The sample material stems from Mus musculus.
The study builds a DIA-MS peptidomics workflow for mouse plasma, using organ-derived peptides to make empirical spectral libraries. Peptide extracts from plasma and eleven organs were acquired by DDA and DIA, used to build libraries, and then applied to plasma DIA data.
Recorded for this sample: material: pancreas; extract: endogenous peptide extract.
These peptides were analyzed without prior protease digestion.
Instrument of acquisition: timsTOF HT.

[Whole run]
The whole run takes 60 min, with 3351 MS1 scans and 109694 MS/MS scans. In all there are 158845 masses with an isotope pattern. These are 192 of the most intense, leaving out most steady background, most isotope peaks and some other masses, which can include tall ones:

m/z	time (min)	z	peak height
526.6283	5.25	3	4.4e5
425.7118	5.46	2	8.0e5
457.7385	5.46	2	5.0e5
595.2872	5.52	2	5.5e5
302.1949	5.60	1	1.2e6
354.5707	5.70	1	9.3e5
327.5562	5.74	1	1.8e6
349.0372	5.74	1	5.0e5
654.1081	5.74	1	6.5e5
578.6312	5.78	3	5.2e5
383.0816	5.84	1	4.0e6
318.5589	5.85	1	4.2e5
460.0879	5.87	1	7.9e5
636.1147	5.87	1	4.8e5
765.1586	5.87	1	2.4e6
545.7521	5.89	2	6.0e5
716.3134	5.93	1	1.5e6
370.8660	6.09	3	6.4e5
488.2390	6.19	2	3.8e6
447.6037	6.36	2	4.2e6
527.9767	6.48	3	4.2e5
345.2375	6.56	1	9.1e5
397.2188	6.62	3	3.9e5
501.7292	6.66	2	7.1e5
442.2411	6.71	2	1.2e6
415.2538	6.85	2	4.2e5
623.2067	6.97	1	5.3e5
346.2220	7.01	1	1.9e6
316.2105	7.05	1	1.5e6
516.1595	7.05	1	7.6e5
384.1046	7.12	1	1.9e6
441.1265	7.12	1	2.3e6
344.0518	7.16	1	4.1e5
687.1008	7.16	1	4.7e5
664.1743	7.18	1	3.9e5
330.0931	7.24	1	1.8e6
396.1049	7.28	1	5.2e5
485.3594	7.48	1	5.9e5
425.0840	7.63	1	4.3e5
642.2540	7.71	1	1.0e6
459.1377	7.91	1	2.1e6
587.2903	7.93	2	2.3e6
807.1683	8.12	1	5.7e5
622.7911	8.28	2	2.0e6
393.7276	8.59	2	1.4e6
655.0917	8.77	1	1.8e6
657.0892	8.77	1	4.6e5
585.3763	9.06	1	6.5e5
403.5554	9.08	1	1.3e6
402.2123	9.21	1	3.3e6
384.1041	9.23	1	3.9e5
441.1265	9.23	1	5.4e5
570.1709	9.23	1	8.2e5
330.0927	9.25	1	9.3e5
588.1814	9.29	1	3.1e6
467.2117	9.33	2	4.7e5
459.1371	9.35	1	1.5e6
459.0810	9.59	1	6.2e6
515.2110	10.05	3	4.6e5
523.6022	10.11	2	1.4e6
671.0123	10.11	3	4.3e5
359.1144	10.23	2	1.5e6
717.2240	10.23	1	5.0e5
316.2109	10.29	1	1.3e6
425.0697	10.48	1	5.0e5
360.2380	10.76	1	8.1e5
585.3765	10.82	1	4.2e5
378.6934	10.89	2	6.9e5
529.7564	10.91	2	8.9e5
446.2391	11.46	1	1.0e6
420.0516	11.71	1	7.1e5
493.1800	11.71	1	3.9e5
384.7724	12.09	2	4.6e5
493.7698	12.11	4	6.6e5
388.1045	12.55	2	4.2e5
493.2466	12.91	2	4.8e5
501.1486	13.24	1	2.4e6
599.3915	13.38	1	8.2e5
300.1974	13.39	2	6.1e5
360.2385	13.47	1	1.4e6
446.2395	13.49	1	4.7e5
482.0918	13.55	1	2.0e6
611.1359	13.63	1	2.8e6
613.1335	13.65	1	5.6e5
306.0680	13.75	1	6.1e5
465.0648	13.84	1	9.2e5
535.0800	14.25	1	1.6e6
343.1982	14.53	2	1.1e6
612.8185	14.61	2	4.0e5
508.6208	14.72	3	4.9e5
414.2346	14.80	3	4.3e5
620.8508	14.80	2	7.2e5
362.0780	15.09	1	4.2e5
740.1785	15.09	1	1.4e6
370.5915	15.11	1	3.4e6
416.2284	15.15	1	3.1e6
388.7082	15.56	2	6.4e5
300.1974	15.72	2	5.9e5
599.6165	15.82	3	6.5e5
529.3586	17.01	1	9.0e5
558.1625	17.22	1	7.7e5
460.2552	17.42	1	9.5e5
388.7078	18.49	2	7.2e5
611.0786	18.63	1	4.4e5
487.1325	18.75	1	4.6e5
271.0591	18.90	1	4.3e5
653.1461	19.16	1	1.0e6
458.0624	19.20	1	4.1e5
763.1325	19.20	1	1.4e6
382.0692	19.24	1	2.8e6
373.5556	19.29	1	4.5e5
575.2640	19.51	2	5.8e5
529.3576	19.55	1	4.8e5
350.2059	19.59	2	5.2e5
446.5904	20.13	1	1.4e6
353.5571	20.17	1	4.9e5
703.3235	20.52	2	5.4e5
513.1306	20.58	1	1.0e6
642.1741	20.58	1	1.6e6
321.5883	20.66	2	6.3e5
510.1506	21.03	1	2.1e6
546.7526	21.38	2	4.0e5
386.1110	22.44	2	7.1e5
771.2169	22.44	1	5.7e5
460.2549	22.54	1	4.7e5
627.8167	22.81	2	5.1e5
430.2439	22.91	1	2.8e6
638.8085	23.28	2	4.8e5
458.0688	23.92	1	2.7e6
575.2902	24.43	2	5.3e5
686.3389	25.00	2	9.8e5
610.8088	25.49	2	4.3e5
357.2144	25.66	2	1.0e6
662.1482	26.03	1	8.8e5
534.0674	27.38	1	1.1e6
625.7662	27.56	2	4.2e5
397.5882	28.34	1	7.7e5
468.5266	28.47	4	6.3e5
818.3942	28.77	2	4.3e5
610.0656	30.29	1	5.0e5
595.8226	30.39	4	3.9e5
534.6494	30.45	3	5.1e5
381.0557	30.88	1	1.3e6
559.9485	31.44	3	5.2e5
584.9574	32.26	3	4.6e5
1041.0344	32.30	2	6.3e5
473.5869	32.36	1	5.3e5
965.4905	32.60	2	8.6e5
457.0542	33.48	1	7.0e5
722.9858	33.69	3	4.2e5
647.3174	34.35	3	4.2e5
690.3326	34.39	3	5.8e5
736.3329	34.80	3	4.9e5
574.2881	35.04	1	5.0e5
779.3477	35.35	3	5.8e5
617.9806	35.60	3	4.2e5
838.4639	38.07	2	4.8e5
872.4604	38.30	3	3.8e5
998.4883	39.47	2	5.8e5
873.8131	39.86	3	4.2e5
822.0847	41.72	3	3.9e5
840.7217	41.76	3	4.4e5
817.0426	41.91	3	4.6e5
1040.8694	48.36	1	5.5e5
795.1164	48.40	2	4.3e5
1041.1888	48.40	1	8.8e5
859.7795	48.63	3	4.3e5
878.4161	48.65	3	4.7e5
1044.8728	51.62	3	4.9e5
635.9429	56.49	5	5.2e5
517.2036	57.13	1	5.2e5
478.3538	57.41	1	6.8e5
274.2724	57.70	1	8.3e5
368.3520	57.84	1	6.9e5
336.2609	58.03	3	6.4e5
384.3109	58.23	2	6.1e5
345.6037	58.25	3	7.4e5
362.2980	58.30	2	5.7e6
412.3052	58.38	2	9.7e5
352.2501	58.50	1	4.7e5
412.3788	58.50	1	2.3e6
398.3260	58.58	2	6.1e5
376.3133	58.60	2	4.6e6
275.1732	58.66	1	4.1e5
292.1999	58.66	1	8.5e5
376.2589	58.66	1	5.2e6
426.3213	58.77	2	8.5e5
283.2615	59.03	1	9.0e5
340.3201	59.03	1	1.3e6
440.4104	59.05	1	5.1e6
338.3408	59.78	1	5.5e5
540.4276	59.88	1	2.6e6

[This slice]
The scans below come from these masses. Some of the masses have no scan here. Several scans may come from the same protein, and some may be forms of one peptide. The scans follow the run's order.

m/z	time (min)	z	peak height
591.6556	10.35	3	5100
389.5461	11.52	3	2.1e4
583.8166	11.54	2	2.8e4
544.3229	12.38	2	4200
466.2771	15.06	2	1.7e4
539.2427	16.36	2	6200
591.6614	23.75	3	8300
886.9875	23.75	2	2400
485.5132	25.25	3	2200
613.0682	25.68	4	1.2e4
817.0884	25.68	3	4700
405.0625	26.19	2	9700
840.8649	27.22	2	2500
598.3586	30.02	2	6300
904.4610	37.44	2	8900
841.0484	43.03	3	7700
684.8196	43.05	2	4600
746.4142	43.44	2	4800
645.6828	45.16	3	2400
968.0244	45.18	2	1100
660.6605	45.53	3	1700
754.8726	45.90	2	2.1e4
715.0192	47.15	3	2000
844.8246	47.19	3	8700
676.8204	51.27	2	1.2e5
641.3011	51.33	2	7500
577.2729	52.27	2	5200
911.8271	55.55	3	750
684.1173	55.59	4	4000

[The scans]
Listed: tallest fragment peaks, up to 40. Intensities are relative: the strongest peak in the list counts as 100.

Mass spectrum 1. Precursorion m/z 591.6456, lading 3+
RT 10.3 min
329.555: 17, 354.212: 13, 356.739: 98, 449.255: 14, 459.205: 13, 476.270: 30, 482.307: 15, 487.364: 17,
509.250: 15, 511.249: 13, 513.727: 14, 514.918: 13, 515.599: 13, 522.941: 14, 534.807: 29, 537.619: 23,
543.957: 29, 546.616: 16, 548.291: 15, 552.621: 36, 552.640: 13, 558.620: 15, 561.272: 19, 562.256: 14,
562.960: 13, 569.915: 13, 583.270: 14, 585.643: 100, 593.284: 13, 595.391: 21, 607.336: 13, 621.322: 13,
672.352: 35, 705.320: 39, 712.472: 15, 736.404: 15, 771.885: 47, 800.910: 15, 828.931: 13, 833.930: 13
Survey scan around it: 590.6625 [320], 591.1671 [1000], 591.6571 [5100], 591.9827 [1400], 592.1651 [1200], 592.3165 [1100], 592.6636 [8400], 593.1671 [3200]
Peak labels: 487.36 (y4), 712.47 (y6), 356.74 (y6^2+), 534.81 (y10^2+), 672.35 (y13^2+), 736.40 (y14^2+), 800.91 (y15^2+), 561.27 (b5), 705.32 (b7), 771.89 (b15^2+), 449.26 (y8-NH3^2+), 585.64 (p-H2O^3+), 354.21 (int PQK), 482.31 (int PQKK), 595.39 (int PQKKL)
Proposed sequence: ATEKMGSPGSDPQKKLV
Match probability: 0.99
Other contenders: none in contention
Source protein: NHS-like protein 3 (Nhsl3, A2A7S8)

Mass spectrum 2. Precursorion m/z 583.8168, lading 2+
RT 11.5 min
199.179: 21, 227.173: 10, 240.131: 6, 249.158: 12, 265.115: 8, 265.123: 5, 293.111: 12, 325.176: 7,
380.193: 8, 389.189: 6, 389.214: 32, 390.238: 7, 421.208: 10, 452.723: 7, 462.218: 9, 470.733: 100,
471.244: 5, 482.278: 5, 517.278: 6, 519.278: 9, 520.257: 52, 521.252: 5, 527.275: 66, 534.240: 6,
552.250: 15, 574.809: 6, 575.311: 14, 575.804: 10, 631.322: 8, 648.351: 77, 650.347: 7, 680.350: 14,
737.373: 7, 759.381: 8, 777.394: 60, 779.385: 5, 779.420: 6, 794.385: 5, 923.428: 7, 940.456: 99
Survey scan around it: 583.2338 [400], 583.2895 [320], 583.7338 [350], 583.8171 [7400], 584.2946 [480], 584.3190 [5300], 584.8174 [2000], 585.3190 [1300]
Peak labels: 389.21 (y4), 520.26 (y5), 648.35 (y6), 777.39 (y7), 940.46 (y8), 470.73 (y8^2+), 527.28 (y9^2+), 227.17 (b2), 390.24 (b3), 519.28 (b4), 482.28 (b8^2+), 631.32 (y6-NH3), 759.38 (y7-H2O), 380.19 (y7-H2O^2+), 923.43 (y8-NH3), 462.22 (y8-NH3^2+), 199.18 (a2), 574.81 (p-H2O^2+), 575.31 (p-NH3^2+), 293.11 (int YE), 389.19 (int EKM), 421.21 (int YEK), 517.28 (int EKMK), 552.25 (int YEKM)
Proposed sequence: LLYEKMKGGQ
Match probability: 0.99
Other contenders: none in contention
Source protein: Neuroendocrine protein 7B2 (Scg5, P12961)

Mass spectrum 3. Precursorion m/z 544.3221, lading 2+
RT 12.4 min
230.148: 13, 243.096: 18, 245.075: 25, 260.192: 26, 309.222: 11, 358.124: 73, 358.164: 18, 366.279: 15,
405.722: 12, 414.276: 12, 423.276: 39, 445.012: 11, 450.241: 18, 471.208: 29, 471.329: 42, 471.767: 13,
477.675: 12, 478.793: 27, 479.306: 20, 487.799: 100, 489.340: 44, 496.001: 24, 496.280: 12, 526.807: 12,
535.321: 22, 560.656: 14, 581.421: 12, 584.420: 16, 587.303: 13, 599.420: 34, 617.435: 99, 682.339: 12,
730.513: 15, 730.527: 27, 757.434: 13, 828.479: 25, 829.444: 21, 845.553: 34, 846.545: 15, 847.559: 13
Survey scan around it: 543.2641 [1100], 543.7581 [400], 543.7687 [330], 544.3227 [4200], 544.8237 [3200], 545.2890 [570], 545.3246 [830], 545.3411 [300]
Peak labels: none
Proposed sequence: unknown

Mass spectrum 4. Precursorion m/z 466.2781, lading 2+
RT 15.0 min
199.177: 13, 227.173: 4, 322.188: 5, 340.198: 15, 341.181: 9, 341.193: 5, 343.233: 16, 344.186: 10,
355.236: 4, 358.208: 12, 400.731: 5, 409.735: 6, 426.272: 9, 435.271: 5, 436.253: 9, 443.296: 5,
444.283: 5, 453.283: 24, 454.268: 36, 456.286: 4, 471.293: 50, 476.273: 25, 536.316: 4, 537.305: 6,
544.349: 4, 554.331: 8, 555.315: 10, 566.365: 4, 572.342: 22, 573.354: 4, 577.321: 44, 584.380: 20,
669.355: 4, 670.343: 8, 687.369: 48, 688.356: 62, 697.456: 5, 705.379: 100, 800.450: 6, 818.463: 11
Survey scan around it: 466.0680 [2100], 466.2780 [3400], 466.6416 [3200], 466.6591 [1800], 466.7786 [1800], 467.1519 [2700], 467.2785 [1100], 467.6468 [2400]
Peak labels: 476.27 (y4), 577.32 (y5), 705.38 (y6), 818.46 (y7), 409.74 (y7^2+), 227.17 (b2), 355.24 (b3), 456.29 (b4), 584.38 (b5), 697.46 (b6), 687.37 (y6-H2O), 688.36 (y6-NH3), 344.19 (y6-H2O^2+), 800.45 (y7-H2O), 400.73 (y7-H2O^2+), 566.37 (b5-H2O), 199.18 (a2), 340.20 (int QTK-H2O), 343.23 (int TKI), 358.21 (int QTK), 444.28 (int TKIT), 471.29 (int IQTK)
Proposed sequence: LIQTKITD
Match probability: 0.99
Other contenders: none in contention
Source protein: Pro-glucagon (Gcg, P55095)

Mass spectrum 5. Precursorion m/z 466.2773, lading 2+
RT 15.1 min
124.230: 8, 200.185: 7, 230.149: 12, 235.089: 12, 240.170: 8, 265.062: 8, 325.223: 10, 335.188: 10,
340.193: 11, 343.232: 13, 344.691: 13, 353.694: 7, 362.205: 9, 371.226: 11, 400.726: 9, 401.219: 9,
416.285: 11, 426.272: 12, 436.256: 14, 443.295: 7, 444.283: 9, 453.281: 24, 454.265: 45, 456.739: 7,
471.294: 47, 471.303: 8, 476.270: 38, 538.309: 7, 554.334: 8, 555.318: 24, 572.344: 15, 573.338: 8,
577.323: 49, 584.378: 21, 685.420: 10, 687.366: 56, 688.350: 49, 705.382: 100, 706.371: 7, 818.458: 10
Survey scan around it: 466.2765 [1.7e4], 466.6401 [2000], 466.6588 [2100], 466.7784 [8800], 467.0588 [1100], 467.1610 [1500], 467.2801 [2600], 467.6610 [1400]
Same precursor as scan 4 and at about the same time. The peaks in common include scan 4's b5, y4, y5, y6 and y7.
Peak labels: 235.09 (y2), 476.27 (y4), 577.32 (y5), 705.38 (y6), 818.46 (y7), 584.38 (b5), 687.37 (y6-H2O), 688.35 (y6-NH3), 400.73 (y7-H2O^2+), 401.22 (y7-NH3^2+), 230.15 (int TK), 325.22 (int TKI-H2O), 343.23 (int TKI), 444.28 (int TKIT), 471.29 (int IQTK)
Proposed sequence: LIQTKITD
Match probability: 0.99
Other contenders: none in contention
Source protein: Pro-glucagon (Gcg, P55095)

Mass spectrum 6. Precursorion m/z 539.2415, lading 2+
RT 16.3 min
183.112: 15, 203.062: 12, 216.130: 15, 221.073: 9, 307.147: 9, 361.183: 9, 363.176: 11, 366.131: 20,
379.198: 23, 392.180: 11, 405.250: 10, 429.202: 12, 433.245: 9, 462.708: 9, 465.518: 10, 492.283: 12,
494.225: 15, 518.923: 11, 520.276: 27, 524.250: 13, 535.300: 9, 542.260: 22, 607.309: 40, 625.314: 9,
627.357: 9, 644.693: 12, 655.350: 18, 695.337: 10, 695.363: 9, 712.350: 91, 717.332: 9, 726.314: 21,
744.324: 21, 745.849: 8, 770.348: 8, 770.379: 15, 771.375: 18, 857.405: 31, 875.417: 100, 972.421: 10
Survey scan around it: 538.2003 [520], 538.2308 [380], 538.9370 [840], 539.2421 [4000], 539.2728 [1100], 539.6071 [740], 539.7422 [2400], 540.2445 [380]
Peak labels: 221.07 (y2), 625.31 (y5), 712.35 (y6), 875.42 (y7), 203.06 (b2), 366.13 (b3), 744.32 (b6), 857.41 (b7), 429.20 (b7^2+), 972.42 (b8), 607.31 (y5-H2O), 695.34 (y6-NH3), 726.31 (b6-H2O), 361.18 (int YSK-H2O), 379.20 (int YSK), 392.18 (int YLD), 405.25 (int KYL), 492.28 (int SKYL), 494.23 (int DYSK), 520.28 (int KYLD), 542.26 (int YSKY)
Proposed sequence: SDYSKYLDS
Match probability: 0.99
Other contenders: none in contention
Source protein: Pro-glucagon (Gcg, P55095)

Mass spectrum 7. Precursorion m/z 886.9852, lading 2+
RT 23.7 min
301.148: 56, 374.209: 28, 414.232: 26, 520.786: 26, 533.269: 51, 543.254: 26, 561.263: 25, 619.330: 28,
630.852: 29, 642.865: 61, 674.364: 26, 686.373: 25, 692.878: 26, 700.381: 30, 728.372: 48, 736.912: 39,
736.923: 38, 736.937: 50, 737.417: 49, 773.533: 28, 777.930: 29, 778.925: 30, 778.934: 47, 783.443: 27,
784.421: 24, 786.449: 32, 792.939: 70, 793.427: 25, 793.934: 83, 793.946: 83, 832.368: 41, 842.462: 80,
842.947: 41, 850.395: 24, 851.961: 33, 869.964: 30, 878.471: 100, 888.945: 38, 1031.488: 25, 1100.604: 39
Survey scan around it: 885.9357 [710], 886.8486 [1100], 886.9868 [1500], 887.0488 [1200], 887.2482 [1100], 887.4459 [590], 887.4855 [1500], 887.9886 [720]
Peak labels: 786.45 (y7), 736.91 (y13^2+), 793.93 (y14^2+), 301.15 (b3), 561.26 (b5), 674.36 (b6), 686.37 (b12^2+), 792.94 (b14^2+), 842.46 (b15^2+), 543.25 (b5-H2O), 784.42 (b14-NH3^2+), 533.27 (a5), 878.47 (p-NH3^2+), 374.21 (int PYL), 737.42 (y13^2+ iso1)
Proposed sequence: SVNPYLQGKRLDNVVA
Match probability: 0.99
Other contenders: none in contention
Source protein: Neuroendocrine protein 7B2 (Scg5, P12961)

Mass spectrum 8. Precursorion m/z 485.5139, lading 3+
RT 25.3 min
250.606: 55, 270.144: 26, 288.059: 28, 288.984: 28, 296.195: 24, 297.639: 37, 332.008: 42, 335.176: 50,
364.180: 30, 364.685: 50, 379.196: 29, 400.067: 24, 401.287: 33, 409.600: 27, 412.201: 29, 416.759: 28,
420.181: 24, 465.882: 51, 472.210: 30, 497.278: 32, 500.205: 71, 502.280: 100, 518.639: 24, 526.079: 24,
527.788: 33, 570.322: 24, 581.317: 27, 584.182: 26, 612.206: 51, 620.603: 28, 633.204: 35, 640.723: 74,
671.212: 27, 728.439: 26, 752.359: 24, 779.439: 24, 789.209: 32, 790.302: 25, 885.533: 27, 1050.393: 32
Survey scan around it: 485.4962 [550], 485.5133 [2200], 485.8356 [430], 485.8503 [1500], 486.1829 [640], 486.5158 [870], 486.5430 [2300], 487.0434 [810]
Peak labels: none
Proposed sequence: unassigned

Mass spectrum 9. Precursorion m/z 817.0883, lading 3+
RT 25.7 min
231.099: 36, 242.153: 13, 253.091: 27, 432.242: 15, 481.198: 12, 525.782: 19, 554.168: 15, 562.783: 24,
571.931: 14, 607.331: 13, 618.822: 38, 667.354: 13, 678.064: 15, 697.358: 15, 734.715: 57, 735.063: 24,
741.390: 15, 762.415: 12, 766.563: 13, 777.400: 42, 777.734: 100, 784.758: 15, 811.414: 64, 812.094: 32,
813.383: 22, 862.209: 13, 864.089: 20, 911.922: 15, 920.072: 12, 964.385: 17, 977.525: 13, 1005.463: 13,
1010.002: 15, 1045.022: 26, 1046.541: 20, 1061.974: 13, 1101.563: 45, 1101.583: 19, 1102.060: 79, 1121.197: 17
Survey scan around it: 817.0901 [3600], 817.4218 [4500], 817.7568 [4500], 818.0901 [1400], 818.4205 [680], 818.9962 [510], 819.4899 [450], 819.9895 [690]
Peak labels: 432.24 (y4), 977.53 (y17^2+), 253.09 (b2), 618.82 (b11^2+), 667.35 (b12^2+), 1045.02 (b19^2+), 1101.56 (b20^2+), 231.10 (y2-NH3), 1046.54 (y19-H2O^2+), 811.41 (p-NH3^3+), 1102.06 (b20^2+ iso1)
Proposed sequence: DHSGVQRTELLPGDRENLAIQT
Match probability: 0.90
Other contenders: none in contention
Source protein: Insulin-like growth factor-binding protein 7 (Igfbp7, Q61581)

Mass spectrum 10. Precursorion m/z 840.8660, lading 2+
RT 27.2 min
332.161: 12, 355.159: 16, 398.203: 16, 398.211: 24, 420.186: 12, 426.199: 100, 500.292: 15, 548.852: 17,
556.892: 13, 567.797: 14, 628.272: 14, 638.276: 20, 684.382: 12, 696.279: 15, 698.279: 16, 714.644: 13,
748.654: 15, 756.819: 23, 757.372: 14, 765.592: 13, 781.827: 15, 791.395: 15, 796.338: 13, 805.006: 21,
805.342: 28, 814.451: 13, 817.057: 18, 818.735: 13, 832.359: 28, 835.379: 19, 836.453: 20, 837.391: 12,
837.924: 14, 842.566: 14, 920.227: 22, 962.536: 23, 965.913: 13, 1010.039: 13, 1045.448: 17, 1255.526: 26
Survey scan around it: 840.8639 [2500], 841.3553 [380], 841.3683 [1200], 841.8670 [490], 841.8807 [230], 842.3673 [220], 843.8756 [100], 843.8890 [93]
Peak labels: 420.19 (y3), 698.28 (y5), 1255.53 (y10), 628.27 (y10^2+), 756.82 (y12^2+), 805.34 (y13^2+), 426.20 (b4), 638.28 (b6), 796.34 (y13-H2O^2+), 398.20 (a4), 832.36 (p-NH3^2+), 355.16 (int PQE)
Proposed sequence: APQEPDPFTYDYHT
Match probability: 0.90
Other contenders: none in contention
Source protein: Phospholemman (Fxyd1, Q9Z239)

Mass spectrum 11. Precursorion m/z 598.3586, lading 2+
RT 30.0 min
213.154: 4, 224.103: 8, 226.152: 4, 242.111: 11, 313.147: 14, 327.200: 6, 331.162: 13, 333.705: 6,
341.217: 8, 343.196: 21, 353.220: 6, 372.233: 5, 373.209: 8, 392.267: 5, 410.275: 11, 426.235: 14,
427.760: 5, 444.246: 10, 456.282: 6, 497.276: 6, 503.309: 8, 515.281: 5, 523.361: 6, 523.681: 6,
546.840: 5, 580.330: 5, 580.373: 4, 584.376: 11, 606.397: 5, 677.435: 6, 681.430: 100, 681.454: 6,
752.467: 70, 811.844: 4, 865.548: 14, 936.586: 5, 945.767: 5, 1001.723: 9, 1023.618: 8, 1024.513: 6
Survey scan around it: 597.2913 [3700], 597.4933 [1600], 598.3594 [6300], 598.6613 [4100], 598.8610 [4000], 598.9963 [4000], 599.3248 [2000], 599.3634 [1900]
Peak labels: 343.20 (y4), 456.28 (y5), 584.38 (y6), 681.43 (y7), 341.22 (y7^2+), 752.47 (y8), 865.55 (y9), 936.59 (y10), 1023.62 (y11), 331.16 (b4), 444.25 (b5), 515.28 (b6), 503.31 (y11-H2O^2+), 242.11 (b3-H2O), 313.15 (b4-H2O), 426.24 (b5-H2O), 497.28 (b6-H2O), 353.22 (int ALAP), 373.21 (int TSAL), 410.28 (int LAPK), 606.40 (int PKIGPL)
Proposed sequence: ATSALAPKIGPLG
Match probability: 0.99
Other contenders: none in contention
Source protein: Large ribosomal subunit protein uL11 (Rpl12, P35979)

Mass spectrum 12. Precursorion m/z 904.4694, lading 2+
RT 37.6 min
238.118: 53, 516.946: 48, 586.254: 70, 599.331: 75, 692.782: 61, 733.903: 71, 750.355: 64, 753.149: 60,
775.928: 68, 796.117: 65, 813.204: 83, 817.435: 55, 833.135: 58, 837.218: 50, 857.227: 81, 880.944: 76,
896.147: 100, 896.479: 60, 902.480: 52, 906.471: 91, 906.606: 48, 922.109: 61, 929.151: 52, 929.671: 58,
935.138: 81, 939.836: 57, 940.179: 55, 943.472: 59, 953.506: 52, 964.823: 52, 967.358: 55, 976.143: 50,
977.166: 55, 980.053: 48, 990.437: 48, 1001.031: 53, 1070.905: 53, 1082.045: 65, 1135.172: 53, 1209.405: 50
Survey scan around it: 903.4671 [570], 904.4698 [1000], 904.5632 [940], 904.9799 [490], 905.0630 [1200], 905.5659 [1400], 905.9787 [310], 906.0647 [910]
Peak labels: none
Proposed sequence: no reliable match

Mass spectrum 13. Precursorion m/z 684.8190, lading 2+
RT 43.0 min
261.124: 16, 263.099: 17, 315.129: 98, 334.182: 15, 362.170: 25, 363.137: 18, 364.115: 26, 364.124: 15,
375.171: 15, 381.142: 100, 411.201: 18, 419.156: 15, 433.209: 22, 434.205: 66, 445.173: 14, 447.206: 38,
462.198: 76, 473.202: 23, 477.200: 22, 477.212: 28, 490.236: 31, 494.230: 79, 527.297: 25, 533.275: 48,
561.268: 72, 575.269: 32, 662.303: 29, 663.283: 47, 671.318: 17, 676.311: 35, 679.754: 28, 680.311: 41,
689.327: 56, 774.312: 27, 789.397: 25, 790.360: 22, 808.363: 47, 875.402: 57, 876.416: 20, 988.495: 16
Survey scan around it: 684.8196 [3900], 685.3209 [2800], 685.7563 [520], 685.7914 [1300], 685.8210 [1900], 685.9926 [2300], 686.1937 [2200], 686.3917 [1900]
Peak labels: 381.14 (y3), 494.23 (y4), 680.31 (y5), 808.36 (y6), 315.13 (b3), 462.20 (b4), 561.27 (b5), 689.33 (b6), 875.40 (b7), 988.50 (b8), 363.14 (y3-H2O), 364.12 (y3-NH3), 477.20 (y4-NH3), 662.30 (y5-H2O), 663.28 (y5-NH3), 790.36 (y6-H2O), 445.17 (b4-NH3), 671.32 (b6-H2O), 434.21 (a4), 533.28 (a5), 676.31 (p-NH3^2+), 362.17 (int DFV), 375.17 (int LM[Oxidation]N), 447.21 (int WLM[Oxidation]), 527.30 (int VQWL), 575.27 (int QWLM[Oxidation])
Proposed sequence: AQDFVQWLM[Oxidation]NT
Match probability: 0.99
Other contenders: none in contention
Source protein: Pro-glucagon (Gcg, P55095)

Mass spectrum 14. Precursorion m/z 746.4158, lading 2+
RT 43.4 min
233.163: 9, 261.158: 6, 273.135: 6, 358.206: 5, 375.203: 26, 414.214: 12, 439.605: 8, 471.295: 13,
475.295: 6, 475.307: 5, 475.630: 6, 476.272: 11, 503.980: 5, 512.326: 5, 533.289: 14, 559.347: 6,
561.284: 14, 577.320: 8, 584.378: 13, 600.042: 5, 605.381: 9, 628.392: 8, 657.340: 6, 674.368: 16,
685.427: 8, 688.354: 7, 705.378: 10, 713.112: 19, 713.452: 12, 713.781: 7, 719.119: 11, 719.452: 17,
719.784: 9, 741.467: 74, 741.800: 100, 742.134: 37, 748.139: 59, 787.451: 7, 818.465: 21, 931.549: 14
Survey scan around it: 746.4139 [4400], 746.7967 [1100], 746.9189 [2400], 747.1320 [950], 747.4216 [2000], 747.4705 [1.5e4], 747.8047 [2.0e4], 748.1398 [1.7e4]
Against scan 4, this peptide measures about 560.28 Da heavier. Recurring here: that scan's y4, y5, y6 and y7. Shifted by that mass: scan 4's b2 to 787.45 (b6 here).
Peak labels: 476.27 (y4), 577.32 (y5), 705.38 (y6), 818.47 (y7), 931.55 (y8), 261.16 (b2), 375.20 (b3), 561.28 (b4), 674.37 (b5), 787.45 (b6), 688.35 (y6-NH3), 657.34 (b5-NH3), 233.16 (a2), 533.29 (a4), 358.21 (int QTK), 414.21 (int INW), 471.30 (int IQTK)
Proposed sequence: FINWLIQTKITD
Match probability: 0.99
Other contenders: none in contention
Source protein: Pro-glucagon (Gcg, P55095)

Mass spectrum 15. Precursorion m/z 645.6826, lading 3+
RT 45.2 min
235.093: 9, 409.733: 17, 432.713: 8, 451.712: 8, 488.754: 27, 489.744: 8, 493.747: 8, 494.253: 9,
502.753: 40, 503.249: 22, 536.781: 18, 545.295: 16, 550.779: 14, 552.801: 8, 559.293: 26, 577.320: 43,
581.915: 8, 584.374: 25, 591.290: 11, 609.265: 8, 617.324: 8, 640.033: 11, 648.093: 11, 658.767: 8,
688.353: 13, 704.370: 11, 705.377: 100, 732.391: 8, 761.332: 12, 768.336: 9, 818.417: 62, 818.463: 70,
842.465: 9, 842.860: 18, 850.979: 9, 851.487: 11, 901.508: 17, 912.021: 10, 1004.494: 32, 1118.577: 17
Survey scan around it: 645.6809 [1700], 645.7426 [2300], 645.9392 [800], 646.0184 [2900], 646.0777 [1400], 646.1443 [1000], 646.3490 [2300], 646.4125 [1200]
Compared with scan 14, the neutral mass is about 443.21 Da heavier. The peaks in common include scan 14's y5, y6 and y7. Shifted by that mass: that scan's b2 to 704.37 (b6 here), b3 to 818.42 (b7 here), b4 to 1004.49 (b8 here).
Peak labels: 235.09 (y2), 577.32 (y5), 705.38 (y6), 818.46 (y7), 409.73 (y7^2+), 591.29 (b5), 704.37 (b6), 818.42 (b7), 1004.49 (b8), 502.75 (b8^2+), 559.29 (b9^2+), 850.98 (b14^2+), 901.51 (b15^2+), 688.35 (y6-NH3), 493.75 (b8-H2O^2+), 550.78 (b9-NH3^2+), 842.47 (b14-NH3^2+), 494.25 (b8-H2O^2+ iso1), 851.49 (b14^2+ iso1)
Proposed sequence: ATRDFINWLIQTKITD
Match probability: 0.99
Other contenders: none in contention
Source protein: Pro-glucagon (Gcg, P55095)

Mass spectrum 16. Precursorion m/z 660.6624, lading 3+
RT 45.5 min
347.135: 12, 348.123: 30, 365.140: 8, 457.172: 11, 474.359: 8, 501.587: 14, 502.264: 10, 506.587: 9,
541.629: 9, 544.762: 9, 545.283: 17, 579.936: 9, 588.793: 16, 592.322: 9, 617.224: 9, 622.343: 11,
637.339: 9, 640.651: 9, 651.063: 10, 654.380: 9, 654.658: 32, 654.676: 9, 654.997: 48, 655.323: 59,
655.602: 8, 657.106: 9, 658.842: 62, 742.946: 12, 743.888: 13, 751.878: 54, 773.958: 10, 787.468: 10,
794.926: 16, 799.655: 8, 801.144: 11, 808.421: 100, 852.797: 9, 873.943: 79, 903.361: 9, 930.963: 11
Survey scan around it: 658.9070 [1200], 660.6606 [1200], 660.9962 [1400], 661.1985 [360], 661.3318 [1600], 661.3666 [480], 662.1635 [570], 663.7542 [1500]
Peak labels: 545.28 (b9^2+), 658.84 (b11^2+), 751.88 (b12^2+), 808.42 (b13^2+), 873.94 (b14^2+), 930.96 (b15^2+), 347.14 (y3-H2O), 348.12 (y3-NH3), 654.66 (p-H2O^3+), 655.00 (p-NH3^3+)
Proposed sequence: LDSRRAQDFVQWLMNT
Match probability: 0.90
Other contenders: none in contention
Source protein: Pro-glucagon (Gcg, P55095)

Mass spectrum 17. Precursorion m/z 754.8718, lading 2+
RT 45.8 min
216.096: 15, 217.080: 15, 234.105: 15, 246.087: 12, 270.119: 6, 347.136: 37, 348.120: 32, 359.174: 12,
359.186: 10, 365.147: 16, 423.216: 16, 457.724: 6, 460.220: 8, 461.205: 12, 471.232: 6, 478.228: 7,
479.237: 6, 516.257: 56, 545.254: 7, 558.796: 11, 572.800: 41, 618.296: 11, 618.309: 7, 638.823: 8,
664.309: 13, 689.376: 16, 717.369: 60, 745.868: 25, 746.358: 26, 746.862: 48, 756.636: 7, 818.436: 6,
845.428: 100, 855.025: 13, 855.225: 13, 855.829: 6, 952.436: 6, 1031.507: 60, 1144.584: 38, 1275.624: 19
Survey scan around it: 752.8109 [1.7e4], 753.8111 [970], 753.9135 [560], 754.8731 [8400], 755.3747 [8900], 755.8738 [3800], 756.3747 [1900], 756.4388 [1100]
Compared with scan 16, the neutral mass is about 471.24 Da lighter. Moved by the same mass, divided by the ion's charge: scan 16's b11^2+ to 423.22 (b7^2+ here), b12^2+ to 516.26 (b8^2+ here), b13^2+ to 572.80 (b9^2+ here).
Peak labels: 234.11 (y2), 365.15 (y3), 478.23 (y4), 664.31 (y5), 471.23 (b4), 618.30 (b5), 717.37 (b6), 359.19 (b6^2+), 845.43 (b7), 423.22 (b7^2+), 1031.51 (b8), 516.26 (b8^2+), 1144.58 (b9), 572.80 (b9^2+), 1275.62 (b10), 216.10 (y2-H2O), 217.08 (y2-NH3), 347.14 (y3-H2O), 348.12 (y3-NH3), 460.22 (y4-H2O), 461.21 (y4-NH3), 745.87 (p-H2O^2+), 746.36 (p-NH3^2+), 359.17 (int LMN), 545.25 (int WLMN)
Proposed sequence: RAQDFVQWLMNT
Match probability: 0.99
Other contenders: none in contention
Source protein: Pro-glucagon (Gcg, P55095)

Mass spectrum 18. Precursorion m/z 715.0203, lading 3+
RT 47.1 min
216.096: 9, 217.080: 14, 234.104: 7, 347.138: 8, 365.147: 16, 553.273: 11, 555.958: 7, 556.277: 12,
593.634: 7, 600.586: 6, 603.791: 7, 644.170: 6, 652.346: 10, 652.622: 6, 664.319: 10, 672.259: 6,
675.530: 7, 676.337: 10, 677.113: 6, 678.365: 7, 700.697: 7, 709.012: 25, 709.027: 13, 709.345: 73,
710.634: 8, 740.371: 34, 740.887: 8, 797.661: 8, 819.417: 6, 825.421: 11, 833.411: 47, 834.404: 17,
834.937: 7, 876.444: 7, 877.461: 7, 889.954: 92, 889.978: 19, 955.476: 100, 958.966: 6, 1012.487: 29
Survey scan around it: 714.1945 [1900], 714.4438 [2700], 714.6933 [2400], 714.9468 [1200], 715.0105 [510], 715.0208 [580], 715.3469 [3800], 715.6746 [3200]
Compared with scan 16, this peptide measures about 163.07 Da heavier. Shifted by that mass, divided by the ion's charge: scan 16's b11^2+ to 740.37 (b12^2+ here), b12^2+ to 833.41 (b13^2+ here), b13^2+ to 889.95 (b14^2+ here), b14^2+ to 955.48 (b15^2+ here), b15^2+ to 1012.49 (b16^2+ here).
Peak labels: 234.10 (y2), 365.15 (y3), 664.32 (y5), 876.44 (y14^2+), 553.27 (b9^2+), 676.34 (b11^2+), 740.37 (b12^2+), 833.41 (b13^2+), 889.95 (b14^2+), 955.48 (b15^2+), 1012.49 (b16^2+), 216.10 (y2-H2O), 217.08 (y2-NH3), 347.14 (y3-H2O), 709.01 (p-H2O^3+), 709.35 (p-NH3^3+)
Proposed sequence: YLDSRRAQDFVQWLMNT
Match probability: 0.99
Other contenders: none in contention
Source protein: Pro-glucagon (Gcg, P55095)

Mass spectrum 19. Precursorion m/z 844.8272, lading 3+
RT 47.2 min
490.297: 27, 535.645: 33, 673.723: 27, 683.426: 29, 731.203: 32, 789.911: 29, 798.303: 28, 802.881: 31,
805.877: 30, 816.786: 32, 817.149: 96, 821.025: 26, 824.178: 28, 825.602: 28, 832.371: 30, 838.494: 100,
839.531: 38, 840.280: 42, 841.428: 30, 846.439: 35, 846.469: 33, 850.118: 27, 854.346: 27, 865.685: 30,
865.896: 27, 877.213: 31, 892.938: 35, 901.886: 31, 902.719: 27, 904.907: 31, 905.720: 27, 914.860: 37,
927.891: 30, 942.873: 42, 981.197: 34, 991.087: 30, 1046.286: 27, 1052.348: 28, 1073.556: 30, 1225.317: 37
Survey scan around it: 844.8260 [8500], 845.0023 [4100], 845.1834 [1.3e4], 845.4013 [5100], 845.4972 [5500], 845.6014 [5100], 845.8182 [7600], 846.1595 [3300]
Peak labels: none
Proposed sequence: unknown

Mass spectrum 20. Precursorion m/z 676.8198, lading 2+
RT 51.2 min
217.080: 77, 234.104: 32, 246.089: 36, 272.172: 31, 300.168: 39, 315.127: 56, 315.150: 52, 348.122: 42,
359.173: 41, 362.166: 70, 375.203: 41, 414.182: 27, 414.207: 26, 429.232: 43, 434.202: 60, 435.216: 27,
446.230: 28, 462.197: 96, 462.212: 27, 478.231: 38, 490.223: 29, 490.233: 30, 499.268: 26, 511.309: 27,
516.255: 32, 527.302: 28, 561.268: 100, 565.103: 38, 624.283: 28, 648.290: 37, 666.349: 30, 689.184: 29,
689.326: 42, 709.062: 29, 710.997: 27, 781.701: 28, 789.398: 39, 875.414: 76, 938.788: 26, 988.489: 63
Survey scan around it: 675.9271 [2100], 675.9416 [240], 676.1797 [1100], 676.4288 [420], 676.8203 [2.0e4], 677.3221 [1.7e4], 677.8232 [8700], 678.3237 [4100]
Against scan 13, the neutral mass is about 16.00 Da lighter. Recurring here: scan 13's b3, b4, b5, b6, b7 and b8. Moved by the same mass: that scan's y4 to 478.23.
Peak labels: 234.10 (y2), 478.23 (y4), 315.13 (b3), 462.20 (b4), 561.27 (b5), 689.33 (b6), 875.41 (b7), 988.49 (b8), 217.08 (y2-NH3), 348.12 (y3-NH3), 434.20 (a4), 359.17 (int LMN), 375.20 (int FVQ)
Proposed sequence: AQDFVQWLMNT
Match probability: 0.99
Other contenders: none in contention
Source protein: Pro-glucagon (Gcg, P55095)

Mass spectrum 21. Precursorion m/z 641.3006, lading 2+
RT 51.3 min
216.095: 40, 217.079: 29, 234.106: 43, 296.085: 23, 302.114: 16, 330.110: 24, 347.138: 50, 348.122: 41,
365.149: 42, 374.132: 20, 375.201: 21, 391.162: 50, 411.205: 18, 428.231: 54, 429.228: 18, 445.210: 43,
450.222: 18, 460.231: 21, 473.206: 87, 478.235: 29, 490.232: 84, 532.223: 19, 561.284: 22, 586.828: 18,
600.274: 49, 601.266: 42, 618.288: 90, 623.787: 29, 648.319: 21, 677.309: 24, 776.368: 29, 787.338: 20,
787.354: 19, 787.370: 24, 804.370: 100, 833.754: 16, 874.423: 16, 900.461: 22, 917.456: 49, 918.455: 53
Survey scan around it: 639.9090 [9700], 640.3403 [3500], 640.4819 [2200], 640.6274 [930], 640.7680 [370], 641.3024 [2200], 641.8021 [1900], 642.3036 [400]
Relative to scan 20, this peptide measures about 71.04 Da lighter. The peaks in common include scan 20's y2 and y4. Moved by the same mass: that scan's b4 to 391.16 (b3 here), b5 to 490.23 (b4 here), b6 to 618.29 (b5 here), b7 to 804.37 (b6 here), b8 to 917.46 (b7 here).
Peak labels: 234.11 (y2), 365.15 (y3), 478.24 (y4), 391.16 (b3), 490.23 (b4), 618.29 (b5), 804.37 (b6), 917.46 (b7), 217.08 (y2-NH3), 347.14 (y3-H2O), 348.12 (y3-NH3), 460.23 (y4-H2O), 874.42 (y7-NH3), 374.13 (b3-NH3), 473.21 (b4-NH3), 600.27 (b5-H2O), 601.27 (b5-NH3), 787.34 (b6-NH3), 216.10 (a2), 375.20 (int FVQ), 428.23 (int QWL), 561.28 (int FVQW), 918.46 (b7 iso1)
Proposed sequence: QDFVQWLMNT
Match probability: 0.99
Other contenders: none in contention
Source protein: Pro-glucagon (Gcg, P55095)

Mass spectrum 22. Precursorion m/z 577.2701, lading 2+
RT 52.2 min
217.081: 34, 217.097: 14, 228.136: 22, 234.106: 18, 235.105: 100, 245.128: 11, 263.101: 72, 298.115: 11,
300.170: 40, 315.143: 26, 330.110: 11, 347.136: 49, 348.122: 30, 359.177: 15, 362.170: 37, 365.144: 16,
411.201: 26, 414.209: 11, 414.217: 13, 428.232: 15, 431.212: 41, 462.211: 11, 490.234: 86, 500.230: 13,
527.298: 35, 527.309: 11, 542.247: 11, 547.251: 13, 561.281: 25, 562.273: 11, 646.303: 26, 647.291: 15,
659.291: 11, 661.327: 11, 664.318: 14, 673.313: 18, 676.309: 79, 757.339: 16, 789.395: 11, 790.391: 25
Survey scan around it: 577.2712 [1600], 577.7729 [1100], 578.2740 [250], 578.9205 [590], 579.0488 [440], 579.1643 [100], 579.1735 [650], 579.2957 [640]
Against scan 21, this peptide measures about 128.06 Da lighter. Shared peaks include scan 21's y2 and y3. Moved by the same mass: that scan's b3 to 263.10 (b2 here), b4 to 362.17 (b3 here), b5 to 490.23 (b4 here), b6 to 676.31 (b5 here), b7 to 789.40 (b6 here).
Peak labels: 234.11 (y2), 365.14 (y3), 664.32 (y5), 263.10 (b2), 362.17 (b3), 490.23 (b4), 676.31 (b5), 789.40 (b6), 217.08 (y2-NH3), 347.14 (y3-H2O), 348.12 (y3-NH3), 646.30 (y5-H2O), 647.29 (y5-NH3), 659.29 (b5-NH3), 235.11 (a2), 300.17 (int WL), 315.14 (int QW), 359.18 (int LMN), 431.21 (int WLM), 527.30 (int VQWL), 561.28 (int FVQW)
Proposed sequence: DFVQWLMNT
Match probability: 0.99
Other contenders: none in contention
Source protein: Pro-glucagon (Gcg, P55095)

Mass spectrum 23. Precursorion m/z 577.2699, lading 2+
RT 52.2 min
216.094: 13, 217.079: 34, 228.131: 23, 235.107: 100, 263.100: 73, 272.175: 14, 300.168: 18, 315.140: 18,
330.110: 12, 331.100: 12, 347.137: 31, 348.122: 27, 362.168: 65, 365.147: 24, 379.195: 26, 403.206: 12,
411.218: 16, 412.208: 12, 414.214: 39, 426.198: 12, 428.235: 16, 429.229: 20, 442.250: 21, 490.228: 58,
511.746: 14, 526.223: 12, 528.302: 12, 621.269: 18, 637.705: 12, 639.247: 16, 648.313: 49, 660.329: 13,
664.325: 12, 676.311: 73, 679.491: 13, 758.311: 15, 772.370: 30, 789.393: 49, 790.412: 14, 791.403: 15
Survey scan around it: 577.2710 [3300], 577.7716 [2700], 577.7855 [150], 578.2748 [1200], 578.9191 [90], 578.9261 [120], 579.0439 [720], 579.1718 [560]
The same precursor as scan 22 and at about the same time. The peaks in common include that scan's b2, b3, b4, b5, b6, y3 and y5.
Peak labels: 365.15 (y3), 664.33 (y5), 263.10 (b2), 362.17 (b3), 490.23 (b4), 676.31 (b5), 789.39 (b6), 216.09 (y2-H2O), 217.08 (y2-NH3), 347.14 (y3-H2O), 348.12 (y3-NH3), 772.37 (b6-NH3), 235.11 (a2), 648.31 (a5), 272.18 (int WL-CO), 300.17 (int WL), 414.21 (int VQW)
Proposed sequence: DFVQWLMNT
Match probability: 0.99
Other contenders: none in contention
Source protein: Pro-glucagon (Gcg, P55095)

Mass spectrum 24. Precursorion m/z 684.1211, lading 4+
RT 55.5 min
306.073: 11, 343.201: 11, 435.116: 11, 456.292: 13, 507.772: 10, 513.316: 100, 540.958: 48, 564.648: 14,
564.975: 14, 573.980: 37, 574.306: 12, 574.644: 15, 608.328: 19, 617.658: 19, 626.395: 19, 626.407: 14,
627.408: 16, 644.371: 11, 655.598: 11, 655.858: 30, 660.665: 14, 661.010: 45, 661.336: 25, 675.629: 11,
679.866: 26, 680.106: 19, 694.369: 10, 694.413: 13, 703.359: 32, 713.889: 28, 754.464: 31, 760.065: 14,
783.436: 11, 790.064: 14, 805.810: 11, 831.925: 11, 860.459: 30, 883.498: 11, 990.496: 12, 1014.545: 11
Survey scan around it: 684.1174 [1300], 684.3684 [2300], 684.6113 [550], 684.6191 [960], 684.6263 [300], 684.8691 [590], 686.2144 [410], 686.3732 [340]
Peak labels: 456.29 (y4), 513.32 (y5), 626.40 (y6), 754.46 (y7), 883.50 (y8), 1014.55 (y9), 507.77 (y9^2+), 644.37 (y17^3+), 713.89 (b12^2+), 540.96 (b14^3+), 860.46 (b15^2+), 573.98 (b15^3+), 617.66 (b16^3+), 990.50 (b17^2+), 660.67 (b17^3+), 703.36 (b18^3+), 760.07 (b20^3+), 679.87 (p-NH3^4+)
Proposed sequence: DRVSETDIQRLLHGVMEQLGIARP
Match probability: 0.90
Other contenders: none in contention
Source protein: Neuroendocrine protein 7B2 (Scg5, P12961)

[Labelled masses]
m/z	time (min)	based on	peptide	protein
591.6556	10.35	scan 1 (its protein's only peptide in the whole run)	ATEKMGSPGSDPQKKLV	Nhsl3 (rests on one peptide)
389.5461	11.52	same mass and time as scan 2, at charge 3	LLYEKMKGGQ	Scg5
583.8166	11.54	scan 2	LLYEKMKGGQ	Scg5
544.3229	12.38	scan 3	unassigned	-
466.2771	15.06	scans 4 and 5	LIQTKITD	Gcg
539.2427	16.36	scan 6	SDYSKYLDS	Gcg
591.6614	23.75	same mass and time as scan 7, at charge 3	SVNPYLQGKRLDNVVA	Scg5
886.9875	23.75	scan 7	SVNPYLQGKRLDNVVA	Scg5
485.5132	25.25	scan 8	unassigned	-
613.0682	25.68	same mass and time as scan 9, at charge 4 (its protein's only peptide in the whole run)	DHSGVQRTELLPGDRENLAIQT	Igfbp7 (rests on one peptide)
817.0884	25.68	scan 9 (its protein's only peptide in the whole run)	DHSGVQRTELLPGDRENLAIQT	Igfbp7 (rests on one peptide)
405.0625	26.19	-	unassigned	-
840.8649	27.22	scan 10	APQEPDPFTYDYHT	Fxyd1
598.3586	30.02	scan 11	ATSALAPKIGPLG	Rpl12
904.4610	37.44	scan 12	unassigned	-
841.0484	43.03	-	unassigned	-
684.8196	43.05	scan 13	AQDFVQWLM[Oxidation]NT	Gcg
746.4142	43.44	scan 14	FINWLIQTKITD	Gcg
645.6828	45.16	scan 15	ATRDFINWLIQTKITD	Gcg
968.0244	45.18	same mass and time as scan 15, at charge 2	ATRDFINWLIQTKITD	Gcg
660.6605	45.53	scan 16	LDSRRAQDFVQWLMNT	Gcg
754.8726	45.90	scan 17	RAQDFVQWLMNT	Gcg
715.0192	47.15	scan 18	YLDSRRAQDFVQWLMNT	Gcg
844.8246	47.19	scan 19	unassigned	-
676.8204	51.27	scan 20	AQDFVQWLMNT	Gcg
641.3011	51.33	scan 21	QDFVQWLMNT	Gcg
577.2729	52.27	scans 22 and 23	DFVQWLMNT	Gcg
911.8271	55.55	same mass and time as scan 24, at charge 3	DRVSETDIQRLLHGVMEQLGIARP	Scg5
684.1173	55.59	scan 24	DRVSETDIQRLLHGVMEQLGIARP	Scg5

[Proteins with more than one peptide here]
- Scans 2, 7 and 24: 3 peptides of Neuroendocrine protein 7B2 (Scg5, P12961). These scans cover residues 33-56, 167-176 and 182-197 of its 212 residues.
- Scans 4, 5, 6, 13, 14, 15, 16, 17, 18, 20, 21, 22 and 23: 10 peptides of Pro-glucagon (Gcg, P55095). These scans cover residues 60-81 and 163-178 of its 180 residues.